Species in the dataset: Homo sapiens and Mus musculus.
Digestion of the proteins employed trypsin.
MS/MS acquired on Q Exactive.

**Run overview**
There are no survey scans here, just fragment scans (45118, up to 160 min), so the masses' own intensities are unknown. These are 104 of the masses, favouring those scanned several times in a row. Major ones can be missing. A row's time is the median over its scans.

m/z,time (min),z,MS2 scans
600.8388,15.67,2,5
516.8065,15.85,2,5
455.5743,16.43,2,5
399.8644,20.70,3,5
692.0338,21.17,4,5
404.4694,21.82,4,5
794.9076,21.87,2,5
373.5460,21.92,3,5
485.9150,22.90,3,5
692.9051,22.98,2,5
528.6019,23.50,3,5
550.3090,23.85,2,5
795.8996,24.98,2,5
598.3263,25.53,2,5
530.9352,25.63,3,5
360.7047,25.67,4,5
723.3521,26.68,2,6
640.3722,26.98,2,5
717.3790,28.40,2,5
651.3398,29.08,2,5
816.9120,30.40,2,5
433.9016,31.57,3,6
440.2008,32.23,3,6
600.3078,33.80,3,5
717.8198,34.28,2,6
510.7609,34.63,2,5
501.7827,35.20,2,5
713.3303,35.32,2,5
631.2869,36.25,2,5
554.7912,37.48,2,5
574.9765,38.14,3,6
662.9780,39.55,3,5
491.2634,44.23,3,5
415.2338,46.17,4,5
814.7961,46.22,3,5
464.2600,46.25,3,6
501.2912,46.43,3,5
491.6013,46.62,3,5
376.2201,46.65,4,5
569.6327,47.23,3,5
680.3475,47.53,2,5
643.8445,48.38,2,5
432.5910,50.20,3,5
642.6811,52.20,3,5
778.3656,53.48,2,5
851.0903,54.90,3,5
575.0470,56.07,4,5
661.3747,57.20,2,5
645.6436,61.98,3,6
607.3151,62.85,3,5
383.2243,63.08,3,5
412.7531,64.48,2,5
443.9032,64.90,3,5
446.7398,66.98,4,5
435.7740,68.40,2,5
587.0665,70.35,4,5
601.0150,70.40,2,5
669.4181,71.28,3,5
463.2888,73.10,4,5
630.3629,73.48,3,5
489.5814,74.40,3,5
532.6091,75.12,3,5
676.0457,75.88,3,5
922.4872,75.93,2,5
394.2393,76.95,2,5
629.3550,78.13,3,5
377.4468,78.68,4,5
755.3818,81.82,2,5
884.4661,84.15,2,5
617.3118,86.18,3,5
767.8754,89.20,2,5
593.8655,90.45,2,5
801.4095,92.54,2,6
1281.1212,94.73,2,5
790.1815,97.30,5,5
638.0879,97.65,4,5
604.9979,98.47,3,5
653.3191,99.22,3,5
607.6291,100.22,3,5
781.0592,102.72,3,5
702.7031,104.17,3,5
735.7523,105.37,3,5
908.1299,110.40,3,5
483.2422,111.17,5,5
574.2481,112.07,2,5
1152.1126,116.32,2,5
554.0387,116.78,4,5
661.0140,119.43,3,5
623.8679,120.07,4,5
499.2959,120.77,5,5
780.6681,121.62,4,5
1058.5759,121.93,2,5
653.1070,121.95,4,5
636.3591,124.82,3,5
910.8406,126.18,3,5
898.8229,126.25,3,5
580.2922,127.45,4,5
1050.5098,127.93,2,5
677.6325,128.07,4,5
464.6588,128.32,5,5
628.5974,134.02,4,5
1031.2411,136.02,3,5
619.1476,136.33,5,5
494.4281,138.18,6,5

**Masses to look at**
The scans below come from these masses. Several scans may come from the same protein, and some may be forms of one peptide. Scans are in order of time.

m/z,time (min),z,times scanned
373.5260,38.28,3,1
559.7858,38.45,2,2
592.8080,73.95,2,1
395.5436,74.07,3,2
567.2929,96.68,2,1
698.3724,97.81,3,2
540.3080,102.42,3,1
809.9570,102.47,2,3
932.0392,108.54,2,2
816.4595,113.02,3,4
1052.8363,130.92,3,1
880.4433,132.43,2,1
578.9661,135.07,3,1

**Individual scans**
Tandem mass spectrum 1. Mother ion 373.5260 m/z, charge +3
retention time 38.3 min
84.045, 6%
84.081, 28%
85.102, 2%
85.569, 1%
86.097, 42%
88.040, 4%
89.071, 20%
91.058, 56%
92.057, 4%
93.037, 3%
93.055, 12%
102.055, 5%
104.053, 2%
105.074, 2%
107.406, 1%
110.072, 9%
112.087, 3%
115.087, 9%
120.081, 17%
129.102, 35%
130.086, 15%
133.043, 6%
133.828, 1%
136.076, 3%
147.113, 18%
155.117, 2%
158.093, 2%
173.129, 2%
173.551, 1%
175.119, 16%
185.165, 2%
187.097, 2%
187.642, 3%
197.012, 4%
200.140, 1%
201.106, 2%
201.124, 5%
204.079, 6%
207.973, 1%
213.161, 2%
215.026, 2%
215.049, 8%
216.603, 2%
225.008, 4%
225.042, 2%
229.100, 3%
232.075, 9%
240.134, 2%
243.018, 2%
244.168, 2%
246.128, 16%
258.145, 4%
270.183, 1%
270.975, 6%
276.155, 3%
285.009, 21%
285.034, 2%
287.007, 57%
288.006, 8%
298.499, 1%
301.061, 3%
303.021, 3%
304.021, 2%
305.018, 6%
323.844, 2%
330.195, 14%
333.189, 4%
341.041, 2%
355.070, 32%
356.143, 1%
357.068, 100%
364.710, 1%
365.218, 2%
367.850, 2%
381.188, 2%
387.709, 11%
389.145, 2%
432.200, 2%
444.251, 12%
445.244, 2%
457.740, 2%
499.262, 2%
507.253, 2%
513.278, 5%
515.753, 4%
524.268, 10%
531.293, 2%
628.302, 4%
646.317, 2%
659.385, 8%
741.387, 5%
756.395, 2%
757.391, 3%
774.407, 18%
Hits:
#1 AC[Carbamidomethyl]IDNRLEK 0.99
Protein: 1,25-dihydroxyvitamin D(3) 24-hydroxylase, mitochondrial (CYP24A1, Q07973)
Annotated peaks:
147.113 → y1
276.155 → y2
659.385 → y5
330.195 → y5 2+
774.407 → y6
387.709 → y6 2+
444.251 → y7 2+
524.268 → y8 2+
232.075 → b2
129.102 → y1-H2O
130.086 → y1-NH3
258.145 → y2-H2O
756.395 → y6-H2O
757.391 → y6-NH3
515.753 → y8-NH3 2+
204.079 → a2
367.850 → prec-NH3 3+
499.262 → internal IDNR
513.278 → internal NRLE
84.045 → E-H2O immonium
84.081 → K-NH3 immonium
86.097 → L/I immonium
88.040 → D immonium
102.055 → E immonium
112.087 → R-NH3 immonium
133.043 → C(cam) immonium

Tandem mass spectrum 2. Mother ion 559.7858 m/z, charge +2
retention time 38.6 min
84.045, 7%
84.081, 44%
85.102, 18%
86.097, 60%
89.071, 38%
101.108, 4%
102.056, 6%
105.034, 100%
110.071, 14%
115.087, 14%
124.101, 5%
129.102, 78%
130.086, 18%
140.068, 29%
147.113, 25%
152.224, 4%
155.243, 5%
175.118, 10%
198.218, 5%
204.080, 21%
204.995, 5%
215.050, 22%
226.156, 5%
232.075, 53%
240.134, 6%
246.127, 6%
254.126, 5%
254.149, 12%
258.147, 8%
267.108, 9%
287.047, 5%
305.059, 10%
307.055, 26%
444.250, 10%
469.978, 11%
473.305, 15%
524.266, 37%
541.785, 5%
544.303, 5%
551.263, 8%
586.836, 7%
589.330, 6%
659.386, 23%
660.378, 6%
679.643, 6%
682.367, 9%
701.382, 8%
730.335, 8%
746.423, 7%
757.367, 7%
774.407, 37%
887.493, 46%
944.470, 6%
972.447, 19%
Same neutral mass as scan 1, in a different charge state and at about the same time. Recurring here: scan 1's b2, y1, y5, y6, y7 2+ and y8 2+.
Hits:
#1 AC[Carbamidomethyl]IDNRLEK 0.99
Protein: 1,25-dihydroxyvitamin D(3) 24-hydroxylase, mitochondrial (CYP24A1, Q07973)
Annotated peaks:
147.113 → y1
659.386 → y5
774.407 → y6
887.493 → y7
444.250 → y7 2+
524.266 → y8 2+
232.075 → b2
730.335 → b6
972.447 → b8
129.102 → y1-H2O
130.086 → y1-NH3
258.147 → y2-H2O
204.080 → a2
551.263 → prec-NH3 2+
84.045 → E-H2O immonium
84.081 → K-NH3 immonium
86.097 → L/I immonium
101.108 → K immonium
102.056 → E immonium

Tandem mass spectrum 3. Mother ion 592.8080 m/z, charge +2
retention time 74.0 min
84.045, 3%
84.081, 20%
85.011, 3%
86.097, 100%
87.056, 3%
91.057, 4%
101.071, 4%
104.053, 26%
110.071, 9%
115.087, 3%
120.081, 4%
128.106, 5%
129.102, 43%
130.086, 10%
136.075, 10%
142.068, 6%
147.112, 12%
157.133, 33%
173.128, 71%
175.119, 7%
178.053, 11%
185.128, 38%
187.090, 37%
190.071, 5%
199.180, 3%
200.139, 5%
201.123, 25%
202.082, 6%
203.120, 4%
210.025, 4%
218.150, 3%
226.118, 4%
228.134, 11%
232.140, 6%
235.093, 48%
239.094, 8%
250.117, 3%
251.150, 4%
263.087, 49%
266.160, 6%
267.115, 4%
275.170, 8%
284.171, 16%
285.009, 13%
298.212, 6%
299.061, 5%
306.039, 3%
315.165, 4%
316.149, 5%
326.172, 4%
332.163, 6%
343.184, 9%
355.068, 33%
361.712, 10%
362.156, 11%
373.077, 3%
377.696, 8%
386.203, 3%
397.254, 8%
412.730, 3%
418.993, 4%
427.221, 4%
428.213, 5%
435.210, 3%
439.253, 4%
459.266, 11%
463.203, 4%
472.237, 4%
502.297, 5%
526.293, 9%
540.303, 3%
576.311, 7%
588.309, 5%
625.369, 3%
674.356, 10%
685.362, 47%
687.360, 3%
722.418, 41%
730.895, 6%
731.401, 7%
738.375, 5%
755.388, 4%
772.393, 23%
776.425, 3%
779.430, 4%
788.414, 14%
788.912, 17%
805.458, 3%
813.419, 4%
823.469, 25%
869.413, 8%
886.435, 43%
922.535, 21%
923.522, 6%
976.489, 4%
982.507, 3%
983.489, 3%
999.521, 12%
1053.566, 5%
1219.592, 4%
Hits:
#1 MMVTPVELHK 0.90
Protein: 1,25-dihydroxyvitamin D(3) 24-hydroxylase, mitochondrial (CYP24A1, Q07973)
Annotated peaks:
147.112 → y1
284.171 → y2
397.254 → y3
526.293 → y4
625.369 → y5
722.418 → y6
361.712 → y6 2+
823.469 → y7
922.535 → y8
1053.566 → y9
263.087 → b2
362.156 → b3
463.203 → b4
129.102 → y1-H2O
130.086 → y1-NH3
266.160 → y2-H2O
805.458 → y7-H2O
235.093 → a2
435.210 → a4
326.172 → internal PVE
332.163 → internal MVT
427.221 → internal TPVE
439.253 → internal PVEL
576.311 → internal PVELH
84.045 → E-H2O immonium
84.081 → K-NH3 immonium
86.097 → L/I immonium
104.053 → M immonium
110.071 → H immonium
Apparently also in the isolation window: ALINSPEGAVGR (2+, m/z 592.33): y1 175.119, b2 185.128, y2 232.140, b3 298.212, y5 459.266, y6 588.309, y7 685.362, y8 772.393, y9 886.435, y10 999.521

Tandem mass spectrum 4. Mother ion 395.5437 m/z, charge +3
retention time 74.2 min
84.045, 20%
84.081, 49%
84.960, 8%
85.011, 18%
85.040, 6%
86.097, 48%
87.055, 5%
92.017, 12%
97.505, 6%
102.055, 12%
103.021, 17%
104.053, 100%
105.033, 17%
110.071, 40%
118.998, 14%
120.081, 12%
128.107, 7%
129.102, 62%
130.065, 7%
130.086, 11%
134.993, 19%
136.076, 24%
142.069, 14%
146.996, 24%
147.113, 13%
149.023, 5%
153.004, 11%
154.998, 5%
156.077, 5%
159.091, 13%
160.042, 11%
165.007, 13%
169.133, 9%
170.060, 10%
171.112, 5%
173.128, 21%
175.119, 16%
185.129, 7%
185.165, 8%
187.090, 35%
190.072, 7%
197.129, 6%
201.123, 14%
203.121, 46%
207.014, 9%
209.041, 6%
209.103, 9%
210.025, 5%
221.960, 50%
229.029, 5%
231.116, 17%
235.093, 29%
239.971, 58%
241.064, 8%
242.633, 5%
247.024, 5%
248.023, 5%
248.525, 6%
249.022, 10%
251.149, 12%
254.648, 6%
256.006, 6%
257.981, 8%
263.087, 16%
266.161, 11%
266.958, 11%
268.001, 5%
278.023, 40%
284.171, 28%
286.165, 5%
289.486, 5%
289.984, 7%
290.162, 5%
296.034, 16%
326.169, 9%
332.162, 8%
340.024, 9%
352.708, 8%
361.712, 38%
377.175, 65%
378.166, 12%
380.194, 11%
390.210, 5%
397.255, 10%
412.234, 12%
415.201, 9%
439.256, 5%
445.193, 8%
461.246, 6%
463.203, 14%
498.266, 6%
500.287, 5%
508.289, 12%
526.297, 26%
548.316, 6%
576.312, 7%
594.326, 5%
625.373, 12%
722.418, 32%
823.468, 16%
The same neutral mass as scan 3, in a different charge state and at about the same time. The peaks in common include that scan's b4, y1, y2, y3, y4, y6, y6 2+ and y7.
Hits:
#1 MMVTPVELHK 0.99
Protein: 1,25-dihydroxyvitamin D(3) 24-hydroxylase, mitochondrial (CYP24A1, Q07973)
Annotated peaks:
147.113 → y1
284.171 → y2
397.255 → y3
526.297 → y4
722.418 → y6
361.712 → y6 2+
823.468 → y7
412.234 → y7 2+
263.087 → b2
463.203 → b4
129.102 → y1-H2O
130.086 → y1-NH3
266.161 → y2-H2O
508.289 → y4-H2O
254.648 → y4-H2O 2+
352.708 → y6-H2O 2+
445.193 → b4-H2O
235.093 → a2
326.169 → internal PVE
332.162 → internal MVT
380.194 → internal ELH
439.256 → internal PVEL
576.312 → internal PVELH
84.045 → E-H2O immonium
84.081 → K-NH3 immonium
86.097 → L/I immonium
102.055 → E immonium
104.053 → M immonium
110.071 → H immonium

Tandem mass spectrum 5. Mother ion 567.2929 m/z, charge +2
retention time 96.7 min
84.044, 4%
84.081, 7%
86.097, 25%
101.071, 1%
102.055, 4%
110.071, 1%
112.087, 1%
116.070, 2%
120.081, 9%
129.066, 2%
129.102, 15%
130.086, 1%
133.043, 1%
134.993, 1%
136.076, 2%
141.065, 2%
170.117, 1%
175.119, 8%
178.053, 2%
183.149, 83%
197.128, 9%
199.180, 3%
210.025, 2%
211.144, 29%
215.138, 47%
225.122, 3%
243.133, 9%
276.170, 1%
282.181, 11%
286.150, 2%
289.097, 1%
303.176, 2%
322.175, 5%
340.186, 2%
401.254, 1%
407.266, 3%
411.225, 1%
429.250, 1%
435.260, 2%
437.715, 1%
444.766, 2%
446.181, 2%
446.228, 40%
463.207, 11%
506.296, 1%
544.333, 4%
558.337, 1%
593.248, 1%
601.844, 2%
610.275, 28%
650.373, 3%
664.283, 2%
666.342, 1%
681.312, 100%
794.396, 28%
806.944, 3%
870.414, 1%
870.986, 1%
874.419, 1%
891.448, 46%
Hits:
#1 ELPIAFC[Carbamidomethyl]QR 0.99
Protein: 1,25-dihydroxyvitamin D(3) 24-hydroxylase, mitochondrial (CYP24A1, Q07973)
Annotated peaks:
175.119 → y1
303.176 → y2
463.207 → y3
610.275 → y4
681.312 → y5
794.396 → y6
891.448 → y7
446.228 → y7 2+
243.133 → b2
340.186 → b3
286.150 → y2-NH3
446.181 → y3-NH3
593.248 → y4-NH3
664.283 → y5-NH3
874.419 → y7-NH3
437.715 → y7-NH3 2+
225.122 → b2-H2O
322.175 → b3-H2O
435.260 → b4-H2O
506.296 → b5-H2O
102.055 → a1
215.138 → a2
183.149 → internal LP-CO
211.144 → internal LP
282.181 → internal PIA
289.097 → internal C[Carbamidomethyl]Q
429.250 → internal PIAF
84.044 → E-H2O immonium
86.097 → L/I immonium
101.071 → Q immonium
112.087 → R-NH3 immonium
120.081 → F immonium
133.043 → C(cam) immonium

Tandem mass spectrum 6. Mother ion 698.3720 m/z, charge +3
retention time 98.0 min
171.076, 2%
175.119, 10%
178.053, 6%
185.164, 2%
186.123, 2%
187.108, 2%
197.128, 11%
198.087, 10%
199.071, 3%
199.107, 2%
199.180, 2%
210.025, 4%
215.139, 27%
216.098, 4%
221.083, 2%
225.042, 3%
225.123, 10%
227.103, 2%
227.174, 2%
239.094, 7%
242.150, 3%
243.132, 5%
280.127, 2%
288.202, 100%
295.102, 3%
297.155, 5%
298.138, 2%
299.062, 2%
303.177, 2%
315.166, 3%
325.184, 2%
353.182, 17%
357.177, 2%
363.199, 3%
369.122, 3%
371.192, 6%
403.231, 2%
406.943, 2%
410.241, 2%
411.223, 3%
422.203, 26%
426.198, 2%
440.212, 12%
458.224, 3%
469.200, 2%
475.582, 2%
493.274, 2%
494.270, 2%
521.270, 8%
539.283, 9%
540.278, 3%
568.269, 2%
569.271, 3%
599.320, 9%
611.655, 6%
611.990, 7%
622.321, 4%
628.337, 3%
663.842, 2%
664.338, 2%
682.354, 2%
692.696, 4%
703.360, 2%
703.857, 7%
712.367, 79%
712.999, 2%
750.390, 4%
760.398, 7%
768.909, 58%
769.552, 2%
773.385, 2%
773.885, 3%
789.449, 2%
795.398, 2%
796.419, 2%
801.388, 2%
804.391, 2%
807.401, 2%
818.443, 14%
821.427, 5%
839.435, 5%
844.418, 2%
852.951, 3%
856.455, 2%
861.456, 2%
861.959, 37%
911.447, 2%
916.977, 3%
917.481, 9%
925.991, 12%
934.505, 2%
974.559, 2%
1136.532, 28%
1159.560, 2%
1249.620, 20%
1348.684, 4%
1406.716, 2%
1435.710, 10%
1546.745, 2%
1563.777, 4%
Hits:
#1 EIQSVLPENQVPRAEDLR 0.99
Protein: 1,25-dihydroxyvitamin D(3) 24-hydroxylase, mitochondrial (CYP24A1, Q07973)
Annotated peaks:
175.119 → y1
288.202 → y2
403.231 → y3
856.455 → y7
599.320 → y10 2+
663.842 → y11 2+
712.367 → y12 2+
768.909 → y13 2+
818.443 → y14 2+
861.959 → y15 2+
925.991 → y16 2+
243.132 → b2
371.192 → b3
458.224 → b4
839.435 → y7-NH3
703.360 → y12-H2O 2+
703.857 → y12-NH3 2+
760.398 → y13-NH3 2+
852.951 → y15-H2O 2+
916.977 → y16-H2O 2+
917.481 → y16-NH3 2+
225.123 → b2-H2O
353.182 → b3-H2O
440.212 → b4-H2O
539.283 → b5-H2O
215.139 → a2
692.696 → prec-NH3 3+
187.108 → internal SV
197.128 → internal VP
198.087 → internal QS-H2O
199.107 → internal PE-CO
216.098 → internal QS
227.103 → internal PE
242.150 → internal IQ
297.155 → internal QSV-H2O
315.166 → internal QSV
325.184 → internal QVP
469.200 → internal PENQ
568.269 → internal PENQV
682.354 → internal PRAEDL
664.338 → y11 2+ isotope
Apparently also in the isolation window: LAKVDATEESDLAQQYGVR (3+, m/z 698.36): y4 494.270, y6 750.390, y7 821.427, y8 934.505

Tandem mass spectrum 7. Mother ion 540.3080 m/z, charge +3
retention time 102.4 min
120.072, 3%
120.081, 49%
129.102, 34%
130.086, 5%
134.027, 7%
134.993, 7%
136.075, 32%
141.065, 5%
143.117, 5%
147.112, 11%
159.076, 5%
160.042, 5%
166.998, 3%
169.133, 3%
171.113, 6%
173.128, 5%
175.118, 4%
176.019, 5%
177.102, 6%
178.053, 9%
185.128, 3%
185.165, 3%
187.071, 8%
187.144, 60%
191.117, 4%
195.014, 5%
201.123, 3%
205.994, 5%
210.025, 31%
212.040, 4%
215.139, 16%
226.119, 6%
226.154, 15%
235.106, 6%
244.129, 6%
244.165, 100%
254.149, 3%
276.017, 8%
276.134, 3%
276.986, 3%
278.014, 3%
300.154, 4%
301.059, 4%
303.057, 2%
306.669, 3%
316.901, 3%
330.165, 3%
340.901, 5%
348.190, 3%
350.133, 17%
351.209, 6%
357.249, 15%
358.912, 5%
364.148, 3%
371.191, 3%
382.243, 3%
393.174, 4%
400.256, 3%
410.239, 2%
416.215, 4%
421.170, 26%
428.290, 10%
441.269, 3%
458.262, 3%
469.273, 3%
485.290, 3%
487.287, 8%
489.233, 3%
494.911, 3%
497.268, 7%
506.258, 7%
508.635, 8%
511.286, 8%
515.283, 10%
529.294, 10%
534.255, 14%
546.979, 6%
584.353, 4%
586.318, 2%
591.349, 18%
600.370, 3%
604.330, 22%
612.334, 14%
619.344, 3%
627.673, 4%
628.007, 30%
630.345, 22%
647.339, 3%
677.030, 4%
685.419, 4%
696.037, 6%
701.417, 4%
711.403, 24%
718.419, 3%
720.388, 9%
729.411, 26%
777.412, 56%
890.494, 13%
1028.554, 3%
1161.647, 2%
Hits:
#1 TLDKATVLGEYALPK 0.99
Protein: 1,25-dihydroxyvitamin D(3) 24-hydroxylase, mitochondrial (CYP24A1, Q07973)
Annotated peaks:
147.112 → y1
244.165 → y2
357.249 → y3
428.290 → y4
591.349 → y5
720.388 → y6
777.412 → y7
890.494 → y8
1161.647 → y11
215.139 → b2
330.165 → b3
458.262 → b4
529.294 → b5
630.345 → b6
729.411 → b7
1028.554 → b10
129.102 → y1-H2O
130.086 → y1-NH3
226.154 → y2-H2O
511.286 → b5-H2O
612.334 → b6-H2O
306.669 → b6-H2O 2+
711.403 → b7-H2O
187.144 → a2
701.417 → a7
143.117 → internal LG-CO
159.076 → internal GE-CO
171.113 → internal LG
173.128 → internal TV-CO
185.128 → internal AL
187.071 → internal GE
201.123 → internal TV
235.106 → internal YA
244.129 → internal DK
300.154 → internal LGE
348.190 → internal YAL
350.133 → internal GEY
364.148 → internal EYA
400.256 → internal KATV
416.215 → internal DKAT
421.170 → internal GEYA
136.075 → Y immonium

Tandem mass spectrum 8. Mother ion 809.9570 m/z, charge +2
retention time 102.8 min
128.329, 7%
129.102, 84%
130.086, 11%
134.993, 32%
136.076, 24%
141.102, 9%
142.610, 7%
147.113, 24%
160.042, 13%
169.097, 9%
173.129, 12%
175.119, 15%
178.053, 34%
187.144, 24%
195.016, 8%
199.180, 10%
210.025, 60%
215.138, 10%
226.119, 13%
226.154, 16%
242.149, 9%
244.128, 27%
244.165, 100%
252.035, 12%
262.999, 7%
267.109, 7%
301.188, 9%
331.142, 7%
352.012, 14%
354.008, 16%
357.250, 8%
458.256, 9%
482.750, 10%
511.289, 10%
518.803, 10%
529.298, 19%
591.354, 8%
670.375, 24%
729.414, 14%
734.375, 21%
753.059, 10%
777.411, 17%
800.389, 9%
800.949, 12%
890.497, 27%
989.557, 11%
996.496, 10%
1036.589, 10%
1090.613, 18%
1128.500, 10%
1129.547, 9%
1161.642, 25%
Same neutral mass as scan 7, in a different charge state and at about the same time. Shared peaks include scan 7's b7, y1, y2, y3, y5, y7, y8 and y11.
Hits:
#1 TLDKATVLGEYALPK 0.99
Protein: 1,25-dihydroxyvitamin D(3) 24-hydroxylase, mitochondrial (CYP24A1, Q07973)
Annotated peaks:
147.113 → y1
244.165 → y2
357.250 → y3
591.354 → y5
777.411 → y7
890.497 → y8
989.557 → y9
1090.613 → y10
1161.642 → y11
215.138 → b2
458.256 → b4
529.298 → b5
729.414 → b7
129.102 → y1-H2O
130.086 → y1-NH3
226.154 → y2-H2O
511.289 → b5-H2O
187.144 → a2
800.949 → prec-H2O 2+
301.188 → internal KAT
136.076 → Y immonium

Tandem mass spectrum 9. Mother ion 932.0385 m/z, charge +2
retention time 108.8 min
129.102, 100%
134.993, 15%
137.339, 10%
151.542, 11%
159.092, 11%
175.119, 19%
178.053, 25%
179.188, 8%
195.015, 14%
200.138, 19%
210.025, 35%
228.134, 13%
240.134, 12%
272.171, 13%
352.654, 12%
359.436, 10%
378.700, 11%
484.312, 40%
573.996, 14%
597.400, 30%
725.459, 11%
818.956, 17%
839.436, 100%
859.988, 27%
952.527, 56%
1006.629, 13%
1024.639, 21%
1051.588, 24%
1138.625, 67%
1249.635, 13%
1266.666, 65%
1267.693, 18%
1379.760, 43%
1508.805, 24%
Hits:
#1 LLKEIQSVLPENQVPR 0.99
Protein: 1,25-dihydroxyvitamin D(3) 24-hydroxylase, mitochondrial (CYP24A1, Q07973)
Annotated peaks:
175.119 → y1
272.171 → y2
839.436 → y7
952.527 → y8
1051.588 → y9
1138.625 → y10
1266.666 → y11
1379.760 → y12
1508.805 → y13
818.956 → y14 2+
484.312 → b4
597.400 → b5
725.459 → b6
1024.639 → b9
1006.629 → b9-H2O
200.138 → internal QV-CO
228.134 → internal QV

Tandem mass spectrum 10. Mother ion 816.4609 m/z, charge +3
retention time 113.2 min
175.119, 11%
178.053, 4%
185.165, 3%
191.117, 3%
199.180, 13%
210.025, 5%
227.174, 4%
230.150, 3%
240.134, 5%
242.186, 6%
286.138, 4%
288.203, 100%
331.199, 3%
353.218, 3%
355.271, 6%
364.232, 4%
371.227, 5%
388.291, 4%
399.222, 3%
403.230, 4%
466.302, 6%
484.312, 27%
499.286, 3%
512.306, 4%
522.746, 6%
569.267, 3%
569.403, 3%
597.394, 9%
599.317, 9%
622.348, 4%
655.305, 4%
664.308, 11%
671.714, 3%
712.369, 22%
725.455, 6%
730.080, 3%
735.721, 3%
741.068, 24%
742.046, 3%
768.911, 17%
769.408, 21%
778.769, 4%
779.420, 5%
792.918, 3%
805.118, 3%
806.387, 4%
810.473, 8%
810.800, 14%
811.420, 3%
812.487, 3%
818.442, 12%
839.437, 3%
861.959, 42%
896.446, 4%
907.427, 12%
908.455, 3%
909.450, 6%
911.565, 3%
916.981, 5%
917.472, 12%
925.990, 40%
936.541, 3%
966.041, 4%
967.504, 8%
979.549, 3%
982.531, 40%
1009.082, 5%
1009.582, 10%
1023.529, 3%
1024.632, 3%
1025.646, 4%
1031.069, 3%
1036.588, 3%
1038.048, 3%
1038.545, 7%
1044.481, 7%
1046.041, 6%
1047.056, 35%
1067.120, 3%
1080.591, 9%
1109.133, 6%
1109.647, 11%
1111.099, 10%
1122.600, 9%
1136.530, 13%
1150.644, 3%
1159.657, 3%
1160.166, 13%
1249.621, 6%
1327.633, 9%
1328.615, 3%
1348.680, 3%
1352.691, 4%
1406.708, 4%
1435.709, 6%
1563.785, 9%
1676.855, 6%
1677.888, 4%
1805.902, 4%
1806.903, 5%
Against scan 6, the neutral mass is about 354.27 Da heavier. Shared peaks include that scan's y2, y3, y10 2+, y12 2+, y13 2+, y14 2+, y15 2+ and y16 2+. Shifted by that mass: scan 6's b2 to 597.394 (b5 here), b3 to 725.455 (b6 here), b4 to 812.487 (b7 here).
Hits:
#1 LLKEIQSVLPENQVPRAEDLR 0.99
Protein: 1,25-dihydroxyvitamin D(3) 24-hydroxylase, mitochondrial (CYP24A1, Q07973)
Annotated peaks:
175.119 → y1
288.203 → y2
403.230 → y3
599.317 → y10 2+
712.369 → y12 2+
768.911 → y13 2+
818.442 → y14 2+
861.959 → y15 2+
925.990 → y16 2+
982.531 → y17 2+
1047.056 → y18 2+
1111.099 → y19 2+
741.068 → y19 3+
227.174 → b2
355.271 → b3
484.312 → b4
597.394 → b5
725.455 → b6
812.487 → b7
911.565 → b8
1024.632 → b9
1080.591 → b19 2+
839.437 → y7-NH3
1406.708 → y12-NH3
916.981 → y16-H2O 2+
917.472 → y16-NH3 2+
1038.048 → y18-H2O 2+
1038.545 → y18-NH3 2+
466.302 → b4-H2O
199.180 → a2
569.403 → a5
242.186 → internal LK
353.218 → internal LKE-H2O
371.227 → internal LKE
499.286 → internal KEIQ
569.267 → internal PRAED
769.408 → y13 2+ isotope

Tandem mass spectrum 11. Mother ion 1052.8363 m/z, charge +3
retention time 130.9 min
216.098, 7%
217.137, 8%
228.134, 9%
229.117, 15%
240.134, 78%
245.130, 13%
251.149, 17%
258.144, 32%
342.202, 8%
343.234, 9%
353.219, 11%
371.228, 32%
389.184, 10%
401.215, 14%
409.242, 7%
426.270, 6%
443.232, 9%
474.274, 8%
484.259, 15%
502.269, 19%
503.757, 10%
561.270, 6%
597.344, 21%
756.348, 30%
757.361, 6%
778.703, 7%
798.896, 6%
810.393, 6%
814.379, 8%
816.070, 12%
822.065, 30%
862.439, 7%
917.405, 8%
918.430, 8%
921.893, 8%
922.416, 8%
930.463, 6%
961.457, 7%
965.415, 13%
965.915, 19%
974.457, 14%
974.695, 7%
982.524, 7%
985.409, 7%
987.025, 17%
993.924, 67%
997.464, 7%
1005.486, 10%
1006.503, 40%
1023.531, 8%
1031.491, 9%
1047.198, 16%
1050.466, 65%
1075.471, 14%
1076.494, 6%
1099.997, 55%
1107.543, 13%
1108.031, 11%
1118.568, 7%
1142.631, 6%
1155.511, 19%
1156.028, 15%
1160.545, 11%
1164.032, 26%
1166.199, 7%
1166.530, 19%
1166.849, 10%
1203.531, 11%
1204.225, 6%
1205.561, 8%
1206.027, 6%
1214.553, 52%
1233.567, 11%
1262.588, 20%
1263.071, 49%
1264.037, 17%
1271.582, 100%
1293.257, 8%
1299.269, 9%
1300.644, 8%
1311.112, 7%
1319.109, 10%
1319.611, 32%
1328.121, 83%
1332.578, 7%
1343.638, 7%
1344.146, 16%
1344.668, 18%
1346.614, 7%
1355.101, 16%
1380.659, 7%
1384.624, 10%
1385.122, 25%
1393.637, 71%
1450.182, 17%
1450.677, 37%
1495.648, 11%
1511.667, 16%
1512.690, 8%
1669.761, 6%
Hits:
#1 GTVLMLNTQVLGSSEDNFEDSSQFRPER 0.99
Protein: 1,25-dihydroxyvitamin D(3) 24-hydroxylase, mitochondrial (CYP24A1, Q07973)
Annotated peaks:
401.215 → y3
1006.503 → y8
503.757 → y8 2+
561.270 → y9 2+
756.348 → y12 2+
921.893 → y15 2+
965.415 → y16 2+
993.924 → y17 2+
1050.466 → y18 2+
1099.997 → y19 2+
1164.032 → y20 2+
1214.553 → y21 2+
1271.582 → y22 2+
1328.121 → y23 2+
1393.637 → y24 2+
1450.182 → y25 2+
258.144 → b3
371.228 → b4
502.269 → b5
985.409 → y17-NH3 2+
1155.511 → y20-NH3 2+
1205.561 → y21-H2O 2+
1263.071 → y22-NH3 2+
1319.109 → y23-H2O 2+
1319.611 → y23-NH3 2+
1384.624 → y24-H2O 2+
1385.122 → y24-NH3 2+
240.134 → b3-H2O
353.219 → b4-H2O
484.259 → b5-H2O
597.344 → b6-H2O
343.234 → a4
474.274 → a5
216.098 → internal NT
217.137 → internal LM-CO
228.134 → internal LN
245.130 → internal LM
965.915 → y16 2+ isotope
1450.677 → y25 2+ isotope

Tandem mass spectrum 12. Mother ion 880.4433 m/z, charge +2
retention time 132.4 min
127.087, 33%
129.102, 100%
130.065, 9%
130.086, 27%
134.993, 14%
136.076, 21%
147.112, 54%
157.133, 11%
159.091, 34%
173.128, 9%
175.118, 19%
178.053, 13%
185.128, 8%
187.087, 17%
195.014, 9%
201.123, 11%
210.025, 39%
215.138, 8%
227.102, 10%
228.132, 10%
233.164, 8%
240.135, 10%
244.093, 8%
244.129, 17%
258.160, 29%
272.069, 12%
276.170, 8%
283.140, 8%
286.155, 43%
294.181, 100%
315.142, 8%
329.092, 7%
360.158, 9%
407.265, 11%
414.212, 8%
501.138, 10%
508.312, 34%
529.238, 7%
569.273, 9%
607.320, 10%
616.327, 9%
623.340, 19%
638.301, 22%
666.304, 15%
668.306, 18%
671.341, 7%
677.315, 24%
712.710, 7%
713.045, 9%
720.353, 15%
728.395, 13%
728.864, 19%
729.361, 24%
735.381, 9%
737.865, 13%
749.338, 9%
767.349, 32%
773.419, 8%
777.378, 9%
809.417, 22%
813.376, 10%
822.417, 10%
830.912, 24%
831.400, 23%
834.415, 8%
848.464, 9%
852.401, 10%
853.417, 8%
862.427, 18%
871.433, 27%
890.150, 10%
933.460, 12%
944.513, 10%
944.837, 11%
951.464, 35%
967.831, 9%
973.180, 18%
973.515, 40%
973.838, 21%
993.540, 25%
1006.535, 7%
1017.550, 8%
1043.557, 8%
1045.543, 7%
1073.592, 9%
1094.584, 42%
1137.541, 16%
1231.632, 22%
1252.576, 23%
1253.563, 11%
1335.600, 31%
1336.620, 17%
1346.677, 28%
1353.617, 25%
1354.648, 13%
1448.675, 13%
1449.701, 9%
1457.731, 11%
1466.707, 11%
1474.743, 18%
Hits:
#1 VWQDHTLAWDTIFK 0.99
Protein: 1,25-dihydroxyvitamin D(3) 24-hydroxylase, mitochondrial (CYP24A1, Q07973)
Annotated peaks:
147.112 → y1
294.181 → y2
407.265 → y3
508.312 → y4
623.340 → y5
809.417 → y6
993.540 → y8
1094.584 → y9
1231.632 → y10
616.327 → y10 2+
1346.677 → y11
1474.743 → y12
737.865 → y12 2+
830.912 → y13 2+
286.155 → b2
414.212 → b3
529.238 → b4
666.304 → b5
767.349 → b6
951.464 → b8
1137.541 → b9
569.273 → b9 2+
1252.576 → b10
1353.617 → b11
677.315 → b11 2+
1466.707 → b12
129.102 → y1-H2O
130.086 → y1-NH3
276.170 → y2-H2O
607.320 → y10-H2O 2+
728.864 → y12-H2O 2+
729.361 → y12-NH3 2+
749.338 → b6-H2O
862.427 → b7-H2O
933.460 → b8-H2O
1335.600 → b11-H2O
668.306 → b11-H2O 2+
1448.675 → b12-H2O
258.160 → a2
638.301 → a5
871.433 → prec-H2O 2+
157.133 → internal LA-CO
185.128 → internal LA
215.138 → internal TL
244.093 → internal QD
315.142 → internal WQ
159.091 → W immonium

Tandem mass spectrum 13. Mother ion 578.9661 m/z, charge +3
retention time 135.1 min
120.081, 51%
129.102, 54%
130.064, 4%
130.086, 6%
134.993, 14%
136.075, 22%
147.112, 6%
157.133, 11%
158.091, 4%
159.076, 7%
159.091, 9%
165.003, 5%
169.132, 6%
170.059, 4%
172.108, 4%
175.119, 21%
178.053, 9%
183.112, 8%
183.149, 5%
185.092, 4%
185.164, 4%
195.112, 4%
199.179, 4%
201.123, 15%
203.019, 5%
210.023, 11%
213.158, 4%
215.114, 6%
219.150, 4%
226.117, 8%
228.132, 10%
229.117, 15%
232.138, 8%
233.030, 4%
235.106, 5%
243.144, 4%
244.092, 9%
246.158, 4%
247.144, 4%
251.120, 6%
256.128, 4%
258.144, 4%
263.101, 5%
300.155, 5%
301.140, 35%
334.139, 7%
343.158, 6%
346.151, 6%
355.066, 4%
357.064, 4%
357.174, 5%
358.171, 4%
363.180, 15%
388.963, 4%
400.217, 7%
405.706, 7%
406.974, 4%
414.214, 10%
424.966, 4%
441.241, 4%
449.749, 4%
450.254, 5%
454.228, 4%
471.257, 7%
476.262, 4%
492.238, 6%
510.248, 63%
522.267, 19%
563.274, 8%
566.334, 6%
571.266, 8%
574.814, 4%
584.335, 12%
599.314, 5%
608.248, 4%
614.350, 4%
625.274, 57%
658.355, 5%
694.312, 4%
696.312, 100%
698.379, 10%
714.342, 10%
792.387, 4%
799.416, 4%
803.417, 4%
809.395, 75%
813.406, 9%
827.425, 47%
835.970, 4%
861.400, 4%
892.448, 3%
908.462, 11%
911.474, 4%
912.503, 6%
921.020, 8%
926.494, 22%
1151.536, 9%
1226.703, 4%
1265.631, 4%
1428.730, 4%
Hits:
#1 LDNKINEVLADFMGR 0.99
Protein: 1,25-dihydroxyvitamin D(3) 24-hydroxylase, mitochondrial (CYP24A1, Q07973)
Annotated peaks:
175.119 → y1
232.138 → y2
363.180 → y3
510.248 → y4
625.274 → y5
696.312 → y6
809.395 → y7
908.462 → y8
1151.536 → y10
229.117 → b2
343.158 → b3
471.257 → b4
584.335 → b5
698.379 → b6
827.425 → b7
414.214 → b7 2+
926.494 → b8
158.091 → y1-NH3
215.114 → y2-NH3
346.151 → y3-NH3
492.238 → y4-H2O
608.248 → y5-NH3
454.228 → b4-NH3
566.334 → b5-H2O
405.706 → b7-NH3 2+
201.123 → a2
185.164 → internal VL-CO
213.158 → internal VL
228.132 → internal IN
235.106 → internal DF-CO
243.144 → internal NK
244.092 → internal NE
263.101 → internal DF
300.155 → internal LAD
334.139 → internal ADF
357.174 → internal INE
358.171 → internal DNK
120.081 → F immonium

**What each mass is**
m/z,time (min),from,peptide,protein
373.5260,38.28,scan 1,AC[Carbamidomethyl]IDNRLEK,CYP24A1
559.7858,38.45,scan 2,AC[Carbamidomethyl]IDNRLEK,CYP24A1
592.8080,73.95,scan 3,MMVTPVELHK,CYP24A1
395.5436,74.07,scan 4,MMVTPVELHK,CYP24A1
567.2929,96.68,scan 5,ELPIAFC[Carbamidomethyl]QR,CYP24A1
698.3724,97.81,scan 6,EIQSVLPENQVPRAEDLR,CYP24A1
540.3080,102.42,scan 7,TLDKATVLGEYALPK,CYP24A1
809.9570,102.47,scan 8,TLDKATVLGEYALPK,CYP24A1
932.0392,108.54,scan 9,LLKEIQSVLPENQVPR,CYP24A1
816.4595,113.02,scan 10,LLKEIQSVLPENQVPRAEDLR,CYP24A1
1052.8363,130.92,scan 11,GTVLMLNTQVLGSSEDNFEDSSQFRPER,CYP24A1
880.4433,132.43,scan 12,VWQDHTLAWDTIFK,CYP24A1
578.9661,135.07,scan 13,LDNKINEVLADFMGR,CYP24A1

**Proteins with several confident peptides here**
- Scans 1, 2, 3, 4, 5, 6, 7, 8, 9, 10, 11, 12 and 13: 10 peptides of 1,25-dihydroxyvitamin D(3) 24-hydroxylase, mitochondrial (CYP24A1, Q07973). These scans cover residues 175-189, 252-261, 267-280, 284-292, 352-372, 397-439 and 506-514 of its 514 residues.